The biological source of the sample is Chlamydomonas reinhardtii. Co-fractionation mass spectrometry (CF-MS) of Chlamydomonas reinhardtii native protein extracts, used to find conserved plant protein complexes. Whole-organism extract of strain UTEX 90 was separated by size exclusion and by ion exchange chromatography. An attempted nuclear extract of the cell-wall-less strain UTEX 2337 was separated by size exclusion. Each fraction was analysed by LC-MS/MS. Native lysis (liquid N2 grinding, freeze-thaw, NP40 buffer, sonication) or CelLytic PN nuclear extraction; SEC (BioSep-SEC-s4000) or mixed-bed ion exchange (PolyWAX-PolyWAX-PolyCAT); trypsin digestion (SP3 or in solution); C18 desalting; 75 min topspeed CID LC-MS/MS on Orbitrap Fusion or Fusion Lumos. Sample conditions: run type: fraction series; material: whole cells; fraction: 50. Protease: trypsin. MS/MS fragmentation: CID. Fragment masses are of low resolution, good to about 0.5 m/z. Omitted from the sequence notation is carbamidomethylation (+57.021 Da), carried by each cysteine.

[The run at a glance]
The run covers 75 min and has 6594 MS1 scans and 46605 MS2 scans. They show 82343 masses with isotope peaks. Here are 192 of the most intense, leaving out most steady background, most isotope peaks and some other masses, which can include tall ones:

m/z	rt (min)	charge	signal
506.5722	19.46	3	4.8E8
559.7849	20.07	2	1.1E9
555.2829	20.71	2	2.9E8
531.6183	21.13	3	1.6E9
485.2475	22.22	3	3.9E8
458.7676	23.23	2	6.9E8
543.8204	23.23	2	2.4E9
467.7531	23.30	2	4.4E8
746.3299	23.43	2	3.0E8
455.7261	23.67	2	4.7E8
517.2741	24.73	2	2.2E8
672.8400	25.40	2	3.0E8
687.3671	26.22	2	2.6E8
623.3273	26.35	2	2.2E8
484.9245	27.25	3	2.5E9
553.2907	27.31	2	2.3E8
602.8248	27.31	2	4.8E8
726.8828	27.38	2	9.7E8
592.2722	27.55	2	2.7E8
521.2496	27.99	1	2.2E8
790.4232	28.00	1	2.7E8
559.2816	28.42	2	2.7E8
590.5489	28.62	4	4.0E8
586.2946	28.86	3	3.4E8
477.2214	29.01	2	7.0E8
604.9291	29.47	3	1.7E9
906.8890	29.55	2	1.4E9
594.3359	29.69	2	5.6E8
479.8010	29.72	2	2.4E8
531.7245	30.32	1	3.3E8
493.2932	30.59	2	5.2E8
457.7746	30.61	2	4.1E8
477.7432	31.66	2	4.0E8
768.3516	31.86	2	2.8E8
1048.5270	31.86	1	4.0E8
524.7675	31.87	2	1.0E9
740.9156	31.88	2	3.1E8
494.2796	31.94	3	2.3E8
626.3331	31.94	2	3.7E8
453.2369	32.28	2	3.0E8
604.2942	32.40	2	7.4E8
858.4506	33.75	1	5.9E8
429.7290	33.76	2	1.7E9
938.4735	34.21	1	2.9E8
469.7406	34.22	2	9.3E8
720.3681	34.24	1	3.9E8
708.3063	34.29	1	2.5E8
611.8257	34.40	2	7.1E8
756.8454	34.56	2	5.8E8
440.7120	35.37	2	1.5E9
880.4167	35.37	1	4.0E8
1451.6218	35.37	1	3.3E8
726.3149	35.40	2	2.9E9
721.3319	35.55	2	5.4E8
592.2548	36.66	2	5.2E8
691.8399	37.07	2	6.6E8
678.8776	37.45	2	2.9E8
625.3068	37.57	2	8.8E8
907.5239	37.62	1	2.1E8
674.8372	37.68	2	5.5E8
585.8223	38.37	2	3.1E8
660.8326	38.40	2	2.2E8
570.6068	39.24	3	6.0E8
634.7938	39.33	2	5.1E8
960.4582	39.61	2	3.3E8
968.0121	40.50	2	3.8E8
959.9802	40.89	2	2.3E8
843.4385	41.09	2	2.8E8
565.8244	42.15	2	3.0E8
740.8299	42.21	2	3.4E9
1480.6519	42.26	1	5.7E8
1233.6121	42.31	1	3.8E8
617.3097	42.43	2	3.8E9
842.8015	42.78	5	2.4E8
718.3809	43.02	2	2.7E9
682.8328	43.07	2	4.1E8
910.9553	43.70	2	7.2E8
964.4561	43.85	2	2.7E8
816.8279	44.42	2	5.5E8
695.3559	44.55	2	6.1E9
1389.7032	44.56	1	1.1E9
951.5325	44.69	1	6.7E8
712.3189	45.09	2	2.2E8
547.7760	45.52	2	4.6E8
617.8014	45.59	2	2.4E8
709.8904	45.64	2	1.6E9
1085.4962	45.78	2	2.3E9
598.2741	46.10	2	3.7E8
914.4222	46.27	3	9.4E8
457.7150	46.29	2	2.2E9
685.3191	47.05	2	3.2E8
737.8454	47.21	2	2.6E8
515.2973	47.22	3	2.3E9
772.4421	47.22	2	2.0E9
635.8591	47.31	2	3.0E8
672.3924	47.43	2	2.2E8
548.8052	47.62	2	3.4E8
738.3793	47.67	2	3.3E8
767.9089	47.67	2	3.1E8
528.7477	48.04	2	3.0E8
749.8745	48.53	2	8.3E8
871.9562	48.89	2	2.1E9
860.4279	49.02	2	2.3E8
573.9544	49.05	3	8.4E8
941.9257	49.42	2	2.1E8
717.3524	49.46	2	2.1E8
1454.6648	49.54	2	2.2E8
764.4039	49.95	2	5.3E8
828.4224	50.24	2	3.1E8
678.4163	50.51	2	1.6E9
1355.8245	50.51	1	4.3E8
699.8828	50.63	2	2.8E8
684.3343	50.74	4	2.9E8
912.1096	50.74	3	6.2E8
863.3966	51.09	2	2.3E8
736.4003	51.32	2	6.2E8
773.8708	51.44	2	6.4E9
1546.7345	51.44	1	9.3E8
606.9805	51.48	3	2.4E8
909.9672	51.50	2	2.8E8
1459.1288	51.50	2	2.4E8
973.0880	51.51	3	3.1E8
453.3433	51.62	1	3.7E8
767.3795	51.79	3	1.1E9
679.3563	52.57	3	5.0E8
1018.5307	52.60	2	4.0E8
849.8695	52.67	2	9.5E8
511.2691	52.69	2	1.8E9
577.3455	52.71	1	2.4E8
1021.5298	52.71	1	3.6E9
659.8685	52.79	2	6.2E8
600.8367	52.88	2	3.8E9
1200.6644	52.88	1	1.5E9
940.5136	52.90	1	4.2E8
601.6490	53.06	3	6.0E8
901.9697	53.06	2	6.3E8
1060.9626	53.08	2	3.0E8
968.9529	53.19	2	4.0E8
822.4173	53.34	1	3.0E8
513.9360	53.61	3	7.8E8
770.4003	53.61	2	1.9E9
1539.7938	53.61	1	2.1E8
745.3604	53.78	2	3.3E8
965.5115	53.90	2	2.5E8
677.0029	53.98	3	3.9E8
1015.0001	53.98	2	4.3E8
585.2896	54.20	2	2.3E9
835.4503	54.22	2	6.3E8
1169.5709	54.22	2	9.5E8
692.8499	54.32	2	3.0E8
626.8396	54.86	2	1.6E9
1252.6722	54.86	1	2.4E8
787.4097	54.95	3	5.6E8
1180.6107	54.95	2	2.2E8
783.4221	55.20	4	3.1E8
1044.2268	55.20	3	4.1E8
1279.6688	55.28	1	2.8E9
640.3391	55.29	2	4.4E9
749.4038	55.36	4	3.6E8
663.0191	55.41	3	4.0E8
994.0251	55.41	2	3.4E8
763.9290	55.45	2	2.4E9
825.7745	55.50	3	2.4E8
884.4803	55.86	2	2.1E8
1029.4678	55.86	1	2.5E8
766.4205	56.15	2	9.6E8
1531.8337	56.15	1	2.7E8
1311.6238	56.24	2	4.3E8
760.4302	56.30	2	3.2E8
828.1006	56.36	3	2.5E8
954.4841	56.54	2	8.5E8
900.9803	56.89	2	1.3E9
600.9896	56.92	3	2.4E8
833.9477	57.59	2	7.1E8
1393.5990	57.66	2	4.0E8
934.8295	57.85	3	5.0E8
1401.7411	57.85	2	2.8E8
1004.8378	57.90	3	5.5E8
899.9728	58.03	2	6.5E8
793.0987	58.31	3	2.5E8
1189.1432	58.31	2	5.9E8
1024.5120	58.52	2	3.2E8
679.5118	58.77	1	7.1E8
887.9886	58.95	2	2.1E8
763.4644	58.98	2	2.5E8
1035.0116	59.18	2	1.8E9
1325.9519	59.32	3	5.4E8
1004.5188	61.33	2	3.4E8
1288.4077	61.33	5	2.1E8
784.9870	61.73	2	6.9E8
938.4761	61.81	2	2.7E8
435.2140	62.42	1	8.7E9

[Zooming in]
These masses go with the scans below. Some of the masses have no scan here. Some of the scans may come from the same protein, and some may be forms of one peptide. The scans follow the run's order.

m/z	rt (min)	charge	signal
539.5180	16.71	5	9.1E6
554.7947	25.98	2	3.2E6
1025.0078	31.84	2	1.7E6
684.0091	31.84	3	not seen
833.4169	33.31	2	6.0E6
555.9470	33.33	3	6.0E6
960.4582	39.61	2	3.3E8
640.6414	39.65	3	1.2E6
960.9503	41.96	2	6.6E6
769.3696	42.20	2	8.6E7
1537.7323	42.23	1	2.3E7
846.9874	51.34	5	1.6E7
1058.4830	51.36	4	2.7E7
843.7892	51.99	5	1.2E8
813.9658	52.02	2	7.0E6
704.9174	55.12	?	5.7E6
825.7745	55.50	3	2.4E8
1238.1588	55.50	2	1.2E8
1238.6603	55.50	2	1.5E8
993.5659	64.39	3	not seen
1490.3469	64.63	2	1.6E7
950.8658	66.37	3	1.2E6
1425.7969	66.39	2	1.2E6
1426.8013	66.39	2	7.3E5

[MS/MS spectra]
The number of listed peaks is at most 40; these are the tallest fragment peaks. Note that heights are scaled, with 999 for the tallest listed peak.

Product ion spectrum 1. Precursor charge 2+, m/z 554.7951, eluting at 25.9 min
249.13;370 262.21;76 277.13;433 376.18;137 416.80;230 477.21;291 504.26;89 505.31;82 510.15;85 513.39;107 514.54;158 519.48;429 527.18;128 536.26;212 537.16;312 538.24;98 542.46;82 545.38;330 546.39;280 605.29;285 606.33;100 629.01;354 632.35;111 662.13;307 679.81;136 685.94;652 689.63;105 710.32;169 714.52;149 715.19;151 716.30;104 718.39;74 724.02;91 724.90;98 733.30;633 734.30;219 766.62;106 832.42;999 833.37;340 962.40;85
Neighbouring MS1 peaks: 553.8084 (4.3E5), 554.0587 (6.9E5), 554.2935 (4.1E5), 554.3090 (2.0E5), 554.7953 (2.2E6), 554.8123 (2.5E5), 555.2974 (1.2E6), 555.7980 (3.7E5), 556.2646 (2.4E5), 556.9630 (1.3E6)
Sequences that fit:
#1 YLVQQGCIK [high]
Protein: Importin subunit alpha (CHLRE_04g215850v5, A8J9Q1)
Peaks accounted for: a2 at 249.13, b2 at 277.13, b3 at 376.18, y7 2+ at 416.80, y4 at 477.21, b4 at 504.26, parent-H2O 2+ at 545.38, y5 at 605.29, y5 isotope at 606.33, b5 at 632.35, y6 at 733.30, y6 isotope at 734.30, y7 at 832.42, y7 isotope at 833.37, b8 at 962.40

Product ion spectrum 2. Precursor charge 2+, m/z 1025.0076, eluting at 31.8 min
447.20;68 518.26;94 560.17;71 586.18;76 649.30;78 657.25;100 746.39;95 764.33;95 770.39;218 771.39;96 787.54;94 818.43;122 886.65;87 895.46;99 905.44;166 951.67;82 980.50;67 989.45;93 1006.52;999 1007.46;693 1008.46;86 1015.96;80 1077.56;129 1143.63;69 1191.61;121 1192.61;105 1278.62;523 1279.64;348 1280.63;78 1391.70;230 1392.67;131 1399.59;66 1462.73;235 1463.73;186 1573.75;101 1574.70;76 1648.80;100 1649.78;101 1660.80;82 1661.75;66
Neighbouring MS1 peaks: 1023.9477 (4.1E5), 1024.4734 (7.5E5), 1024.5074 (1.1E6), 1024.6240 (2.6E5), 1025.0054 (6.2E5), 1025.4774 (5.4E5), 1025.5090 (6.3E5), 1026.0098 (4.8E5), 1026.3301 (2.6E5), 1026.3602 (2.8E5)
Sequences that fit:
#1 KEAAWAISNATSGGSNDQIK via the M+1 peak [high]
Protein: Importin subunit alpha (CHLRE_04g215850v5, A8J9Q1)
Peaks accounted for: b5 at 586.18, b6 at 657.25, b7 at 770.39, b7 isotope at 771.39, y8 at 818.43, y9 at 905.44, b19 2+ or y19-H2O 2+ at 951.67, y10-NH3 at 989.45, y10 at 1006.52, y10 isotope at 1007.46, y11 at 1077.56, b11 at 1143.63, y12 at 1191.61, y12 isotope at 1192.61, y13 at 1278.62, y13 isotope at 1279.64, y14 at 1391.70, y14 isotope at 1392.67, y15 at 1462.73, y15 isotope at 1463.73, y16 at 1648.80, y16 isotope at 1649.78, b17 at 1660.80, b17 isotope at 1661.75

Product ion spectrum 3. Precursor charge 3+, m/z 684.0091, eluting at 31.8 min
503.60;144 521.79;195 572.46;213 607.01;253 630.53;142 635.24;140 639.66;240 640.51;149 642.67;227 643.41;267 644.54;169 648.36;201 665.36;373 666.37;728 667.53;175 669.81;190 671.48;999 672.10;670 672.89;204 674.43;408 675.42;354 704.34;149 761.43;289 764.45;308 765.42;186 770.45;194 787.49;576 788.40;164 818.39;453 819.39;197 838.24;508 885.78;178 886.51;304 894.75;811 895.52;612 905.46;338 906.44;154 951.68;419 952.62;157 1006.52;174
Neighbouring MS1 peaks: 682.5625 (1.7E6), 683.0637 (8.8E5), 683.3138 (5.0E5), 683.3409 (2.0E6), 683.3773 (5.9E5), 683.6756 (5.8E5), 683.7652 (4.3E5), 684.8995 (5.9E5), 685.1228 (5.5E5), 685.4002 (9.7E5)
Sequences that fit:
#1 KEAAWAISNATSGGSNDQIK via the M+2 peak [high]
Protein: Importin subunit alpha (CHLRE_04g215850v5, A8J9Q1)
Peaks accounted for: b10 2+ at 521.79, b11 2+ at 572.46, b12-H2O 2+ at 607.01, y6 at 704.34, y7 at 761.43, b7 at 770.45, y8 at 818.39, y8 isotope at 819.39, b18 2+ at 894.75, y9 at 905.46, y9 isotope at 906.44, b19 2+ at 951.68, y10 at 1006.52

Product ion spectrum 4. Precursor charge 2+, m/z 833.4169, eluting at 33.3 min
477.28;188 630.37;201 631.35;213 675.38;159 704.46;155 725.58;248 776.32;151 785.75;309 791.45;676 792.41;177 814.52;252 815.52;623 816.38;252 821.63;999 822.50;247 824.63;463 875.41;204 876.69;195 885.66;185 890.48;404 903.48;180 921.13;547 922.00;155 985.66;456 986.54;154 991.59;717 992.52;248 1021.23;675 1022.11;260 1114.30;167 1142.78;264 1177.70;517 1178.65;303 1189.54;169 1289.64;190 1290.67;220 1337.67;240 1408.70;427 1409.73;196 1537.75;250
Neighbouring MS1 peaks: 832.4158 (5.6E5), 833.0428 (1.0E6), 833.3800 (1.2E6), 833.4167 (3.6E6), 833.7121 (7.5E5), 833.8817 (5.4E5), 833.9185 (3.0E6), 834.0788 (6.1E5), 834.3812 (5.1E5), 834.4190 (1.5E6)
Sequences that fit:
#1 KEACWTVSNITAGTK [high]
Protein: Importin subunit alpha (CHLRE_04g215850v5, A8J9Q1)
Peaks accounted for: y5 at 477.28, b5 at 675.38, y7 at 704.46, b6 at 776.32, y8 at 791.45, y8 isotope at 792.41, parent-H2O 2+ at 824.63, b7 at 875.41, y9 at 890.48, y10 at 991.59, y10 isotope at 992.52, y11 at 1177.70, y11 isotope at 1178.65, b10 at 1189.54, b11 at 1290.67, y12 at 1337.67, y13 at 1408.70, y13 isotope at 1409.73, y14 at 1537.75

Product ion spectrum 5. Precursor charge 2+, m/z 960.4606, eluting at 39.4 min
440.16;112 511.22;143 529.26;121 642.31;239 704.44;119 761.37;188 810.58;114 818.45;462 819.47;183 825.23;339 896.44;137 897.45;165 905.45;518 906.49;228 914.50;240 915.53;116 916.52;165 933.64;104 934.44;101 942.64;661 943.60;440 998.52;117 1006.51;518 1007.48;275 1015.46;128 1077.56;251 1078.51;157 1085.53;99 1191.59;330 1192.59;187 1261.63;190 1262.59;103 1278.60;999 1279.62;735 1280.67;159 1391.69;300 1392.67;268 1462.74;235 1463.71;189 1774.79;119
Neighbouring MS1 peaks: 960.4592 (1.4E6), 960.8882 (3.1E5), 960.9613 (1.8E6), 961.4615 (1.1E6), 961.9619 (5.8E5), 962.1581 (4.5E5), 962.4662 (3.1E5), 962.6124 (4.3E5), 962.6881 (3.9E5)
Sequences that fit:
#1 EAAWAISNATSGGSNDQIK [high]
Protein: Importin subunit alpha (CHLRE_04g215850v5, A8J9Q1)
Peaks accounted for: b4-H2O at 440.16, b5-H2O at 511.22, b5 at 529.26, b6 at 642.31, y6 at 704.44, y7 at 761.37, y8 at 818.45, y8 isotope at 819.47, y16 2+ at 825.23, b9-H2O at 896.44, b9-NH3 at 897.45, y9 at 905.45, y9 isotope at 906.49, b9 at 914.50, b9 isotope at 915.53, b10-NH3 at 998.52, y10 at 1006.51, y10 isotope at 1007.48, b10 at 1015.46, y11 at 1077.56, y11 isotope at 1078.51, b11-NH3 at 1085.53, y12 at 1191.59, y12 isotope at 1192.59, y13-NH3 at 1261.63, y13-NH3 isotope at 1262.59, y13 at 1278.60, y13 isotope at 1279.62, y14 at 1391.69, y14 isotope at 1392.67, y15 at 1462.74, y15 isotope at 1463.71

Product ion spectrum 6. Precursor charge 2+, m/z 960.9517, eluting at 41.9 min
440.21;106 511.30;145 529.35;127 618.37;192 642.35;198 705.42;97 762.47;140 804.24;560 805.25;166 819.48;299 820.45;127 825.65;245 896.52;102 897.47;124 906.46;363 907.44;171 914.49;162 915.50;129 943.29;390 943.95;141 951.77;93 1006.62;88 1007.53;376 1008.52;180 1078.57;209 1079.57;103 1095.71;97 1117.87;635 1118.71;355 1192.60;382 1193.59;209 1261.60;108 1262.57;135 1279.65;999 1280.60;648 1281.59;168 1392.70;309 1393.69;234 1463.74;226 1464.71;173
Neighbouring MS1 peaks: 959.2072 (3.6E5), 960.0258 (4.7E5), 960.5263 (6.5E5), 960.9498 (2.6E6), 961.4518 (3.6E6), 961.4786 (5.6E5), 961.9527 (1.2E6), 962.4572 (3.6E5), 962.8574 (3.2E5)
Against scan 5, the neutral mass is about 0.98 Da heavier. Recurring here: that scan's b5, b6, b9 and y16 2+.
Sequences that fit:
#1 EAAWAISNATSGGSN[+0.9840]DQIK [low]
#2 EAAWAISNATSGGSNDQ[+0.9840]IK [very low]
Too few site-determining ions to place the modification firmly.
Protein: Importin subunit alpha (CHLRE_04g215850v5, A8J9Q1)
Peaks accounted for (best match): b4-H2O at 440.21, b5-H2O at 511.30, b5 at 529.35, y5 at 618.37, b6 at 642.35, y6 at 705.42, y7 at 762.47, y8 at 819.48, y8 isotope at 820.45, y16 2+ at 825.65, b9-H2O or y18 2+ at 896.52, b9-NH3 at 897.47, y9 at 906.46, y9 isotope at 907.44, b9 at 914.49, y10 at 1007.53, y10 isotope at 1008.52, y11 at 1078.57, y11 isotope at 1079.57, y12 at 1192.60, y12 isotope at 1193.59, y13-H2O at 1261.60, y13-NH3 at 1262.57, y13 at 1279.65, y13 isotope at 1280.60, y14 at 1392.70, y14 isotope at 1393.69, y15 at 1463.74, y15 isotope at 1464.71

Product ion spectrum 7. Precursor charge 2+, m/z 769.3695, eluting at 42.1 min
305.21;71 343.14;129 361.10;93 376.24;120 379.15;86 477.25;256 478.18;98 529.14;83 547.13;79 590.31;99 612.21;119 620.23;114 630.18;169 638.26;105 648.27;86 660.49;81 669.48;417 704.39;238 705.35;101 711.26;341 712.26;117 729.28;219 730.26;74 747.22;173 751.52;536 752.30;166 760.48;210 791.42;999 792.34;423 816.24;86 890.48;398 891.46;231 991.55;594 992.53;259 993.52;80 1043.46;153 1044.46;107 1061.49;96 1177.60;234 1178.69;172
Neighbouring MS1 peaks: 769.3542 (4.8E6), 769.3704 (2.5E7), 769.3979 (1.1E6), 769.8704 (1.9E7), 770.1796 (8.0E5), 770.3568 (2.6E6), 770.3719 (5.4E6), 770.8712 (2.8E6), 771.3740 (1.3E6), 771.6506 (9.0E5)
Relative to scan 4, the neutral mass is about 128.09 Da lighter. The peaks in common include scan 4's y5, y7, y8, y9, y10 and y11. Shifted by that mass: that scan's b5 to 547.13 (b4 here), b6 to 648.27 (b5 here), b7 to 747.22 (b6 here), b10 to 1061.49 (b9 here).
Sequences that fit:
#1 EACWTVSNITAGTK [high]
Protein: Importin subunit alpha (CHLRE_04g215850v5, A8J9Q1)
Peaks accounted for: y3 at 305.21, b3-H2O at 343.14, b3 at 361.10, y4 at 376.24, y5 at 477.25, y5 isotope at 478.18, b4-H2O at 529.14, b4 at 547.13, y6 at 590.31, a5 at 620.23, b5-H2O at 630.18, b5 at 648.27, y12-H2O 2+ at 660.49, y12 2+ at 669.48, y7 at 704.39, y7 isotope at 705.35, b6-H2O at 729.28, b6 at 747.22, parent-H2O 2+ at 760.48, y8 at 791.42, y8 isotope at 792.34, b7-H2O at 816.24, y9 at 890.48, y9 isotope at 891.46, y10 at 991.55, y10 isotope at 992.53, b9-H2O at 1043.46, b9 at 1061.49, y11 at 1177.60, y11 isotope at 1178.69

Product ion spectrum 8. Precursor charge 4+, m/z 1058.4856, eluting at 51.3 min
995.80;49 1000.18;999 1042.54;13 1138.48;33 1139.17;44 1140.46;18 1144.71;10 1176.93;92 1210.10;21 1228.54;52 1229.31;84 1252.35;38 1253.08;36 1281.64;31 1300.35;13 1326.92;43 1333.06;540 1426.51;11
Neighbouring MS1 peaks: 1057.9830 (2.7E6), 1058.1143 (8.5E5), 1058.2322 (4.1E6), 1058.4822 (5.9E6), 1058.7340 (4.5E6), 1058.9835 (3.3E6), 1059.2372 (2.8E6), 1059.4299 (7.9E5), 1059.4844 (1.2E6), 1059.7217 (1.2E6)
Sequences that fit:
#1 SMPGSAGVNPYAQM[+15.9949]IEDADGLDKVEHLQDHPNEDLYEK via the M+2 peak [very low]
#2 SM[+15.9949]PGSAGVNPYAQMIEDADGLDKVEHLQDHPNEDLYEK via the M+2 peak [very low]
Too few site-determining ions to place the modification firmly.
Protein: Importin subunit alpha (CHLRE_04g215850v5, A8J9Q1), if the peptide is right
Peaks accounted for (best match): y22-H2O 2+ at 1281.64

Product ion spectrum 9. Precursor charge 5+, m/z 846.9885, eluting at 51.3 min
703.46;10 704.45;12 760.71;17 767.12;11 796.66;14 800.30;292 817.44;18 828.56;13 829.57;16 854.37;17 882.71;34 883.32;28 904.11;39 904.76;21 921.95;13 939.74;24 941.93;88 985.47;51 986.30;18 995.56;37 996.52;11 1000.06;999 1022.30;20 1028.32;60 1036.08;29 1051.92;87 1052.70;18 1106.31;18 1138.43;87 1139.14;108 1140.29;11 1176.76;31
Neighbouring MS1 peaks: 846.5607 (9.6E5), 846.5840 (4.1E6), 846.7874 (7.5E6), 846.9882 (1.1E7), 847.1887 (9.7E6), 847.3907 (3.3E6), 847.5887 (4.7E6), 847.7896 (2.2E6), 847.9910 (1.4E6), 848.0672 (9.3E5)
Sequences that fit:
#1 SM[+15.9949]PGSAGVNPYAQMIEDADGLDKVEHLQDHPNEDLYEK via the M+2 peak [low]
Protein: Importin subunit alpha (CHLRE_04g215850v5, A8J9Q1), if the peptide is right
Peaks accounted for: b9-NH3 at 800.30, y24 3+ at 941.93, b20-H2O 2+ at 995.56, b21-H2O 2+ or y27 3+ at 1051.92, y29 3+ at 1138.43

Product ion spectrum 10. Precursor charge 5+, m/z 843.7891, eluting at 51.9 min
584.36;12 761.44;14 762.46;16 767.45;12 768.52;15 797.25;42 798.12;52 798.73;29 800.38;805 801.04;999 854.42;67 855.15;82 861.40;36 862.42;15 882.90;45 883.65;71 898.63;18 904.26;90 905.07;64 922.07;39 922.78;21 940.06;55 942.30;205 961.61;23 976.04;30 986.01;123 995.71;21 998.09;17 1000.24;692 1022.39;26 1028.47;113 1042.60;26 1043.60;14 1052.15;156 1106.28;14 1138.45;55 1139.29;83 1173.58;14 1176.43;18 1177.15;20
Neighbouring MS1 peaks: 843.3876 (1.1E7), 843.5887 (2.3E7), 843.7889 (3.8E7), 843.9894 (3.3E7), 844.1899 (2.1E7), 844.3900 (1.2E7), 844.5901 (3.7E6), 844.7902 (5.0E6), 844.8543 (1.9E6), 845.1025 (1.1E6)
Sequences that fit:
#1 SMPGSAGVNPYAQMIEDADGLDKVEHLQDHPNEDLYEK via the M+2 peak [very low]
Protein: Importin subunit alpha (CHLRE_04g215850v5, A8J9Q1), if the peptide is right
Peaks accounted for: y22-H2O 3+ or y22-NH3 3+ at 855.15

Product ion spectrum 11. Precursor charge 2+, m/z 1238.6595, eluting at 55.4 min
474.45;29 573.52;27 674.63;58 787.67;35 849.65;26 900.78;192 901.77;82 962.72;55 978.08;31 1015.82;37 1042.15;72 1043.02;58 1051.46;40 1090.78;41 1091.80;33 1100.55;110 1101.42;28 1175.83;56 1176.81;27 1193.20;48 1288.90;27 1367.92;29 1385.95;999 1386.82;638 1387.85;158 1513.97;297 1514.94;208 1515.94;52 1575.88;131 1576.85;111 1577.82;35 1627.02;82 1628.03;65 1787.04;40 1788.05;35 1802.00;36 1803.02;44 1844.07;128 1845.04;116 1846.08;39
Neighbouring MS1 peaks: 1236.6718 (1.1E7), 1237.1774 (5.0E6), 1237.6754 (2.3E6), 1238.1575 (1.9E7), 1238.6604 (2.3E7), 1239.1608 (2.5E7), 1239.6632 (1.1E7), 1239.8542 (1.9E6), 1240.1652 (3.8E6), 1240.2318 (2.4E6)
Sequences that fit:
#1 YLVQQGCIKPLCDLLTVADIR via the M+1 peak [high]
Protein: Importin subunit alpha (CHLRE_04g215850v5, A8J9Q1)
Peaks accounted for: y4 at 474.45, y5 at 573.52, y6 at 674.63, y7 at 787.67, b7 at 849.65, y8 at 900.78, y8 isotope at 901.77, b8 at 962.72, y9 at 1015.82, b9 at 1090.78, b9 isotope at 1091.80, y19 2+ at 1100.55, y10 at 1175.83, y10 isotope at 1176.81, y11 at 1288.90, y12-H2O at 1367.92, y12 at 1385.95, y12 isotope at 1386.82, y13 at 1513.97, y13 isotope at 1514.94, b13 at 1575.88, b13 isotope at 1576.85, y14 at 1627.02, y14 isotope at 1628.03, y15 at 1787.04, y15 isotope at 1788.05, b15 at 1802.00, b15 isotope at 1803.02, y16 at 1844.07, y16 isotope at 1845.04

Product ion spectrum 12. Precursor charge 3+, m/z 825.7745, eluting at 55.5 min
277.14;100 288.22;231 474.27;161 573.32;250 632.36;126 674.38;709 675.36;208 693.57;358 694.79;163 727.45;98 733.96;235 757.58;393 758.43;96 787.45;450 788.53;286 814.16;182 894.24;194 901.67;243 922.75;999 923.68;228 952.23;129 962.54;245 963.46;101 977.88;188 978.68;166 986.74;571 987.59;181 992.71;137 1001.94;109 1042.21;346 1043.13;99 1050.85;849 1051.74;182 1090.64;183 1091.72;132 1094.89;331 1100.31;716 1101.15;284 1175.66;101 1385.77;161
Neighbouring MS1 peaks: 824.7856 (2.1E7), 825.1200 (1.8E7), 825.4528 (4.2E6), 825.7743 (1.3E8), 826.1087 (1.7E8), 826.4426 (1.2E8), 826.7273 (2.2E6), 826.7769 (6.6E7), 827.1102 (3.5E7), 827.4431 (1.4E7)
Relative to scan 1, the neutral mass is about 1366.73 Da heavier. The peaks in common include that scan's b2, b5 and b8. Shifted by that mass, divided by the ion's charge: scan 1's y7 2+ to 1100.31 (y19 2+ here).
Sequences that fit:
#1 YLVQQGCIKPLCDLLTVADIR [high]
Protein: Importin subunit alpha (CHLRE_04g215850v5, A8J9Q1)
Peaks accounted for: b2 at 277.14, y2 at 288.22, y4 at 474.27, y5 at 573.32, b5 at 632.36, y6 at 674.38, y6 isotope at 675.36, y12 2+ at 693.57, y19 3+ at 733.96, y13 2+ at 757.58, y7 at 787.45, y14 2+ at 814.16, y15 2+ at 894.24, b15 2+ at 901.67, y16 2+ at 922.75, b16 2+ at 952.23, b8 at 962.54, b8 isotope at 963.46, y17 2+ at 986.74, b17-H2O 2+ at 992.71, b17 2+ at 1001.94, y18 2+ at 1050.85, b9 at 1090.64, b9 isotope at 1091.72, b19 2+ at 1094.89, y19 2+ at 1100.31, y10 at 1175.66, y12 at 1385.77

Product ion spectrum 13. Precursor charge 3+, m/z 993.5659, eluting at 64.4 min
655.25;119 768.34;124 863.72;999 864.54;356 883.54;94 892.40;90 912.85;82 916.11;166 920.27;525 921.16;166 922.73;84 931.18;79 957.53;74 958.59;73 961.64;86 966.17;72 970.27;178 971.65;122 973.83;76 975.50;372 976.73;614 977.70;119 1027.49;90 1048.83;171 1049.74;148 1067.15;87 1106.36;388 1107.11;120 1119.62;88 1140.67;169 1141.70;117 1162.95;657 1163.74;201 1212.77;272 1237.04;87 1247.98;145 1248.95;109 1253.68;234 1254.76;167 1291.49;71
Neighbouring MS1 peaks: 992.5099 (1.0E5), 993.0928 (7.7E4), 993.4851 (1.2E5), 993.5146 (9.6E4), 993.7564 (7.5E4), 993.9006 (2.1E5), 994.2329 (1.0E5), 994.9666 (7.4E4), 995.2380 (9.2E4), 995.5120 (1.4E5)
Sequences that fit:
#1 DQIQAVIDSGLIPPLIGLLATAEFDIKK [fairly high]
Protein: Importin subunit alpha (CHLRE_04g215850v5, A8J9Q1)
Peaks accounted for: b6 at 655.25, b7 at 768.34, y16 2+ at 863.72, b8 at 883.54, y17 2+ at 920.27, b18 2+ at 922.73, b9 or b19-H2O 2+ at 970.27, y18 2+ at 976.73, b10 at 1027.49, y20 2+ at 1048.83, y21 2+ at 1106.36, b11 at 1140.67, b11 isotope at 1141.70, y22 2+ at 1162.95, y24 2+ at 1247.98, b12 at 1253.68, b12 isotope at 1254.76

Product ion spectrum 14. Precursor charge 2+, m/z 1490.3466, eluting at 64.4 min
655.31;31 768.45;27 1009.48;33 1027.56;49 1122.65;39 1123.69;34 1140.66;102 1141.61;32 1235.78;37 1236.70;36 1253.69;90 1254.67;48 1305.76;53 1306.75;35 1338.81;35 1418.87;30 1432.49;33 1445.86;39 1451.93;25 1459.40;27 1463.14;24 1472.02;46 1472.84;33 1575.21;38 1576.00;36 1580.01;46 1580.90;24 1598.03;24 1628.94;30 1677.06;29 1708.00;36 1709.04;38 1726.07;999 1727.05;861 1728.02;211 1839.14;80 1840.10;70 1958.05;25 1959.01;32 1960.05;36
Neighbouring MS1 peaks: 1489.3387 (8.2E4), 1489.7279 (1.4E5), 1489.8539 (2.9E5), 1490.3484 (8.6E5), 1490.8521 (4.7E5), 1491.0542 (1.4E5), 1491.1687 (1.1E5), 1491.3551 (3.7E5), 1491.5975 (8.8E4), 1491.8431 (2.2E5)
Sequences that fit:
#1 DQIQAVIDSGLIPPLIGLLATAEFDIKK via the M+1 peak [fairly high]
Protein: Importin subunit alpha (CHLRE_04g215850v5, A8J9Q1)
Peaks accounted for: b6 at 655.31, b7 at 768.45, b10-H2O at 1009.48, b10 at 1027.56, b11-H2O at 1122.65, b11 at 1140.66, b11 isotope at 1141.61, b12-H2O at 1235.78, b12 at 1253.69, b12 isotope at 1254.67, y12 at 1305.76, y12 isotope at 1306.75, y13 at 1418.87, y27 2+ at 1432.49, y15 at 1628.94, y16-H2O at 1708.00, y16 at 1726.07, y16 isotope at 1727.05, y17 at 1839.14, y17 isotope at 1840.10

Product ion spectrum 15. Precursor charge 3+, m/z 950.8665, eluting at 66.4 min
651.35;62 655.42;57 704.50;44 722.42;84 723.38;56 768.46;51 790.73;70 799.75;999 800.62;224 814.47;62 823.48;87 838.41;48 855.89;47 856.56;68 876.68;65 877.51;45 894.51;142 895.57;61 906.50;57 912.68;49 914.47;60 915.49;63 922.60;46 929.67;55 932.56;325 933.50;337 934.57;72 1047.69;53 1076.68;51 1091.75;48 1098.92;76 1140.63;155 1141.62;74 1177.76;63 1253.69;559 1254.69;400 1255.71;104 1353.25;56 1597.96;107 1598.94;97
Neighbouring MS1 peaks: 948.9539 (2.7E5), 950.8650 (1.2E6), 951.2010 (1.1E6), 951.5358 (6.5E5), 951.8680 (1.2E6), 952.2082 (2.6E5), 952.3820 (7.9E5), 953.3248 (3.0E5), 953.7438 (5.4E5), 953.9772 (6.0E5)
Against scan 13, the neutral mass is about 128.10 Da lighter. The peaks in common include scan 13's b6, b7, b11, b12 and b18 2+. Shifted by that mass, divided by the ion's charge: that scan's y16 2+ to 799.75 (y15 2+ here), y18 2+ to 912.68 (y17 2+ here), y22 2+ to 1098.92 (y21 2+ here).
Sequences that fit:
#1 DQIQAVIDSGLIPPLIGLLATAEFDIK [fairly high]
Protein: Importin subunit alpha (CHLRE_04g215850v5, A8J9Q1)
Peaks accounted for: y5 at 651.35, b6 at 655.42, y6 at 722.42, b7 at 768.46, y15 2+ at 799.75, y7 at 823.48, y8 at 894.51, y8 isotope at 895.57, y17 2+ at 912.68, b18 2+ at 922.60, b22-H2O 2+ at 1091.75, y21 2+ at 1098.92, b11 at 1140.63, b11 isotope at 1141.62, y11 at 1177.76, b12 at 1253.69, b12 isotope at 1254.69, y15 at 1597.96, y15 isotope at 1598.94

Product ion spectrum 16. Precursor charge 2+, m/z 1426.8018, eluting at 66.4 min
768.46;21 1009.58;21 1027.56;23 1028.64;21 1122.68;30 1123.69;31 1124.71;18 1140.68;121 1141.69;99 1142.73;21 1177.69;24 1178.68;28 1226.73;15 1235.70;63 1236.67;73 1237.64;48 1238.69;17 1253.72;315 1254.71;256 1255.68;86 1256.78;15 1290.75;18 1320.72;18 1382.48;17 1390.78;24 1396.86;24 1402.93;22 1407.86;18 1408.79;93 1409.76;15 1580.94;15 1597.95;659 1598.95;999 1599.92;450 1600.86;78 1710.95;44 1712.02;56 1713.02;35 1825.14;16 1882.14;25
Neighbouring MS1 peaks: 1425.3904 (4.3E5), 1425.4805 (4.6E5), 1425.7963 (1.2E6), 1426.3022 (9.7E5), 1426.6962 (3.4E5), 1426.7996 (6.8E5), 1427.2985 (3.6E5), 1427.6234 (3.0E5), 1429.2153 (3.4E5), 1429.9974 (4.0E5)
Sequences that fit:
#1 DQIQAVIDSGLIPPLIGLLATAEFDIK via the M+2 peak [low]
Protein: Importin subunit alpha (CHLRE_04g215850v5, A8J9Q1), if the peptide is right
Peaks accounted for: b7 at 768.46, b10-H2O at 1009.58, b10 at 1027.56, b11-H2O at 1122.68, b11-NH3 at 1123.69, b11-NH3 isotope at 1124.71, b11 at 1140.68, b11 isotope at 1141.69, y11 at 1177.69, b12-H2O at 1235.70, b12-NH3 at 1236.67, b12-NH3 isotope at 1237.64, b12 at 1253.72, b12 isotope at 1254.71, y12 at 1290.75, y15-NH3 at 1580.94, y15 at 1597.95, y16 at 1710.95, y16 isotope at 1712.02

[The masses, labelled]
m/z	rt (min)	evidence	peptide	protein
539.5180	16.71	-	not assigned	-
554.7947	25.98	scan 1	YLVQQGCIK	Importin subunit alpha (A8J9Q1)
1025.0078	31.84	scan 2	KEAAWAISNATSGGSNDQIK via the M+1 peak	Importin subunit alpha (A8J9Q1)
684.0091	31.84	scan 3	KEAAWAISNATSGGSNDQIK via the M+2 peak	Importin subunit alpha (A8J9Q1)
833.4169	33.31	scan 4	KEACWTVSNITAGTK	Importin subunit alpha (A8J9Q1)
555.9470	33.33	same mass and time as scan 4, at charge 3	KEACWTVSNITAGTK	Importin subunit alpha (A8J9Q1)
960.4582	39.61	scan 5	EAAWAISNATSGGSNDQIK	Importin subunit alpha (A8J9Q1)
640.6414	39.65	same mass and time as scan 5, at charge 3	EAAWAISNATSGGSNDQIK	Importin subunit alpha (A8J9Q1)
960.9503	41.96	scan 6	EAAWAISNATSGGSN[+0.9840]DQIK (site uncertain)	Importin subunit alpha (A8J9Q1)
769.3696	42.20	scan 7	EACWTVSNITAGTK	Importin subunit alpha (A8J9Q1)
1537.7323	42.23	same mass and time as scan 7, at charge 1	EACWTVSNITAGTK	Importin subunit alpha (A8J9Q1)
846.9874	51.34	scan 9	SM[+15.9949]PGSAGVNPYAQMIEDADGLDKVEHLQDHPNEDLYEK via the M+2 peak (uncertain)	Importin subunit alpha (A8J9Q1), if the peptide is right
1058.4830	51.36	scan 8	SMPGSAGVNPYAQM[+15.9949]IEDADGLDKVEHLQDHPNEDLYEK via the M+2 peak (only a guess)	Importin subunit alpha (A8J9Q1), if the peptide is right
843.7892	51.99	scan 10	SMPGSAGVNPYAQMIEDADGLDKVEHLQDHPNEDLYEK via the M+2 peak (only a guess)	Importin subunit alpha (A8J9Q1), if the peptide is right
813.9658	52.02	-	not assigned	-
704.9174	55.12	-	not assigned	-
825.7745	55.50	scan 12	YLVQQGCIKPLCDLLTVADIR	Importin subunit alpha (A8J9Q1)
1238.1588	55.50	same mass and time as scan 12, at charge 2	YLVQQGCIKPLCDLLTVADIR	Importin subunit alpha (A8J9Q1)
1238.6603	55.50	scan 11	YLVQQGCIKPLCDLLTVADIR via the M+1 peak	Importin subunit alpha (A8J9Q1)
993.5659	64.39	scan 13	DQIQAVIDSGLIPPLIGLLATAEFDIKK	Importin subunit alpha (A8J9Q1)
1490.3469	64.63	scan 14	DQIQAVIDSGLIPPLIGLLATAEFDIKK via the M+1 peak	Importin subunit alpha (A8J9Q1)
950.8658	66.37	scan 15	DQIQAVIDSGLIPPLIGLLATAEFDIK	Importin subunit alpha (A8J9Q1)
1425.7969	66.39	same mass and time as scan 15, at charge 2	DQIQAVIDSGLIPPLIGLLATAEFDIK	Importin subunit alpha (A8J9Q1)
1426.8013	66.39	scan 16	DQIQAVIDSGLIPPLIGLLATAEFDIK via the M+2 peak (uncertain)	Importin subunit alpha (A8J9Q1), if the peptide is right

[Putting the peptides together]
- Scans 1, 2, 3, 4, 5, 6, 7, 11, 12, 13, 14 and 15: 8 peptides of Importin subunit alpha (CHLRE_04g215850v5, A8J9Q1). These scans cover residues 346-428 of its 555 residues. Scans 8, 9, 10 and 16 may belong here too.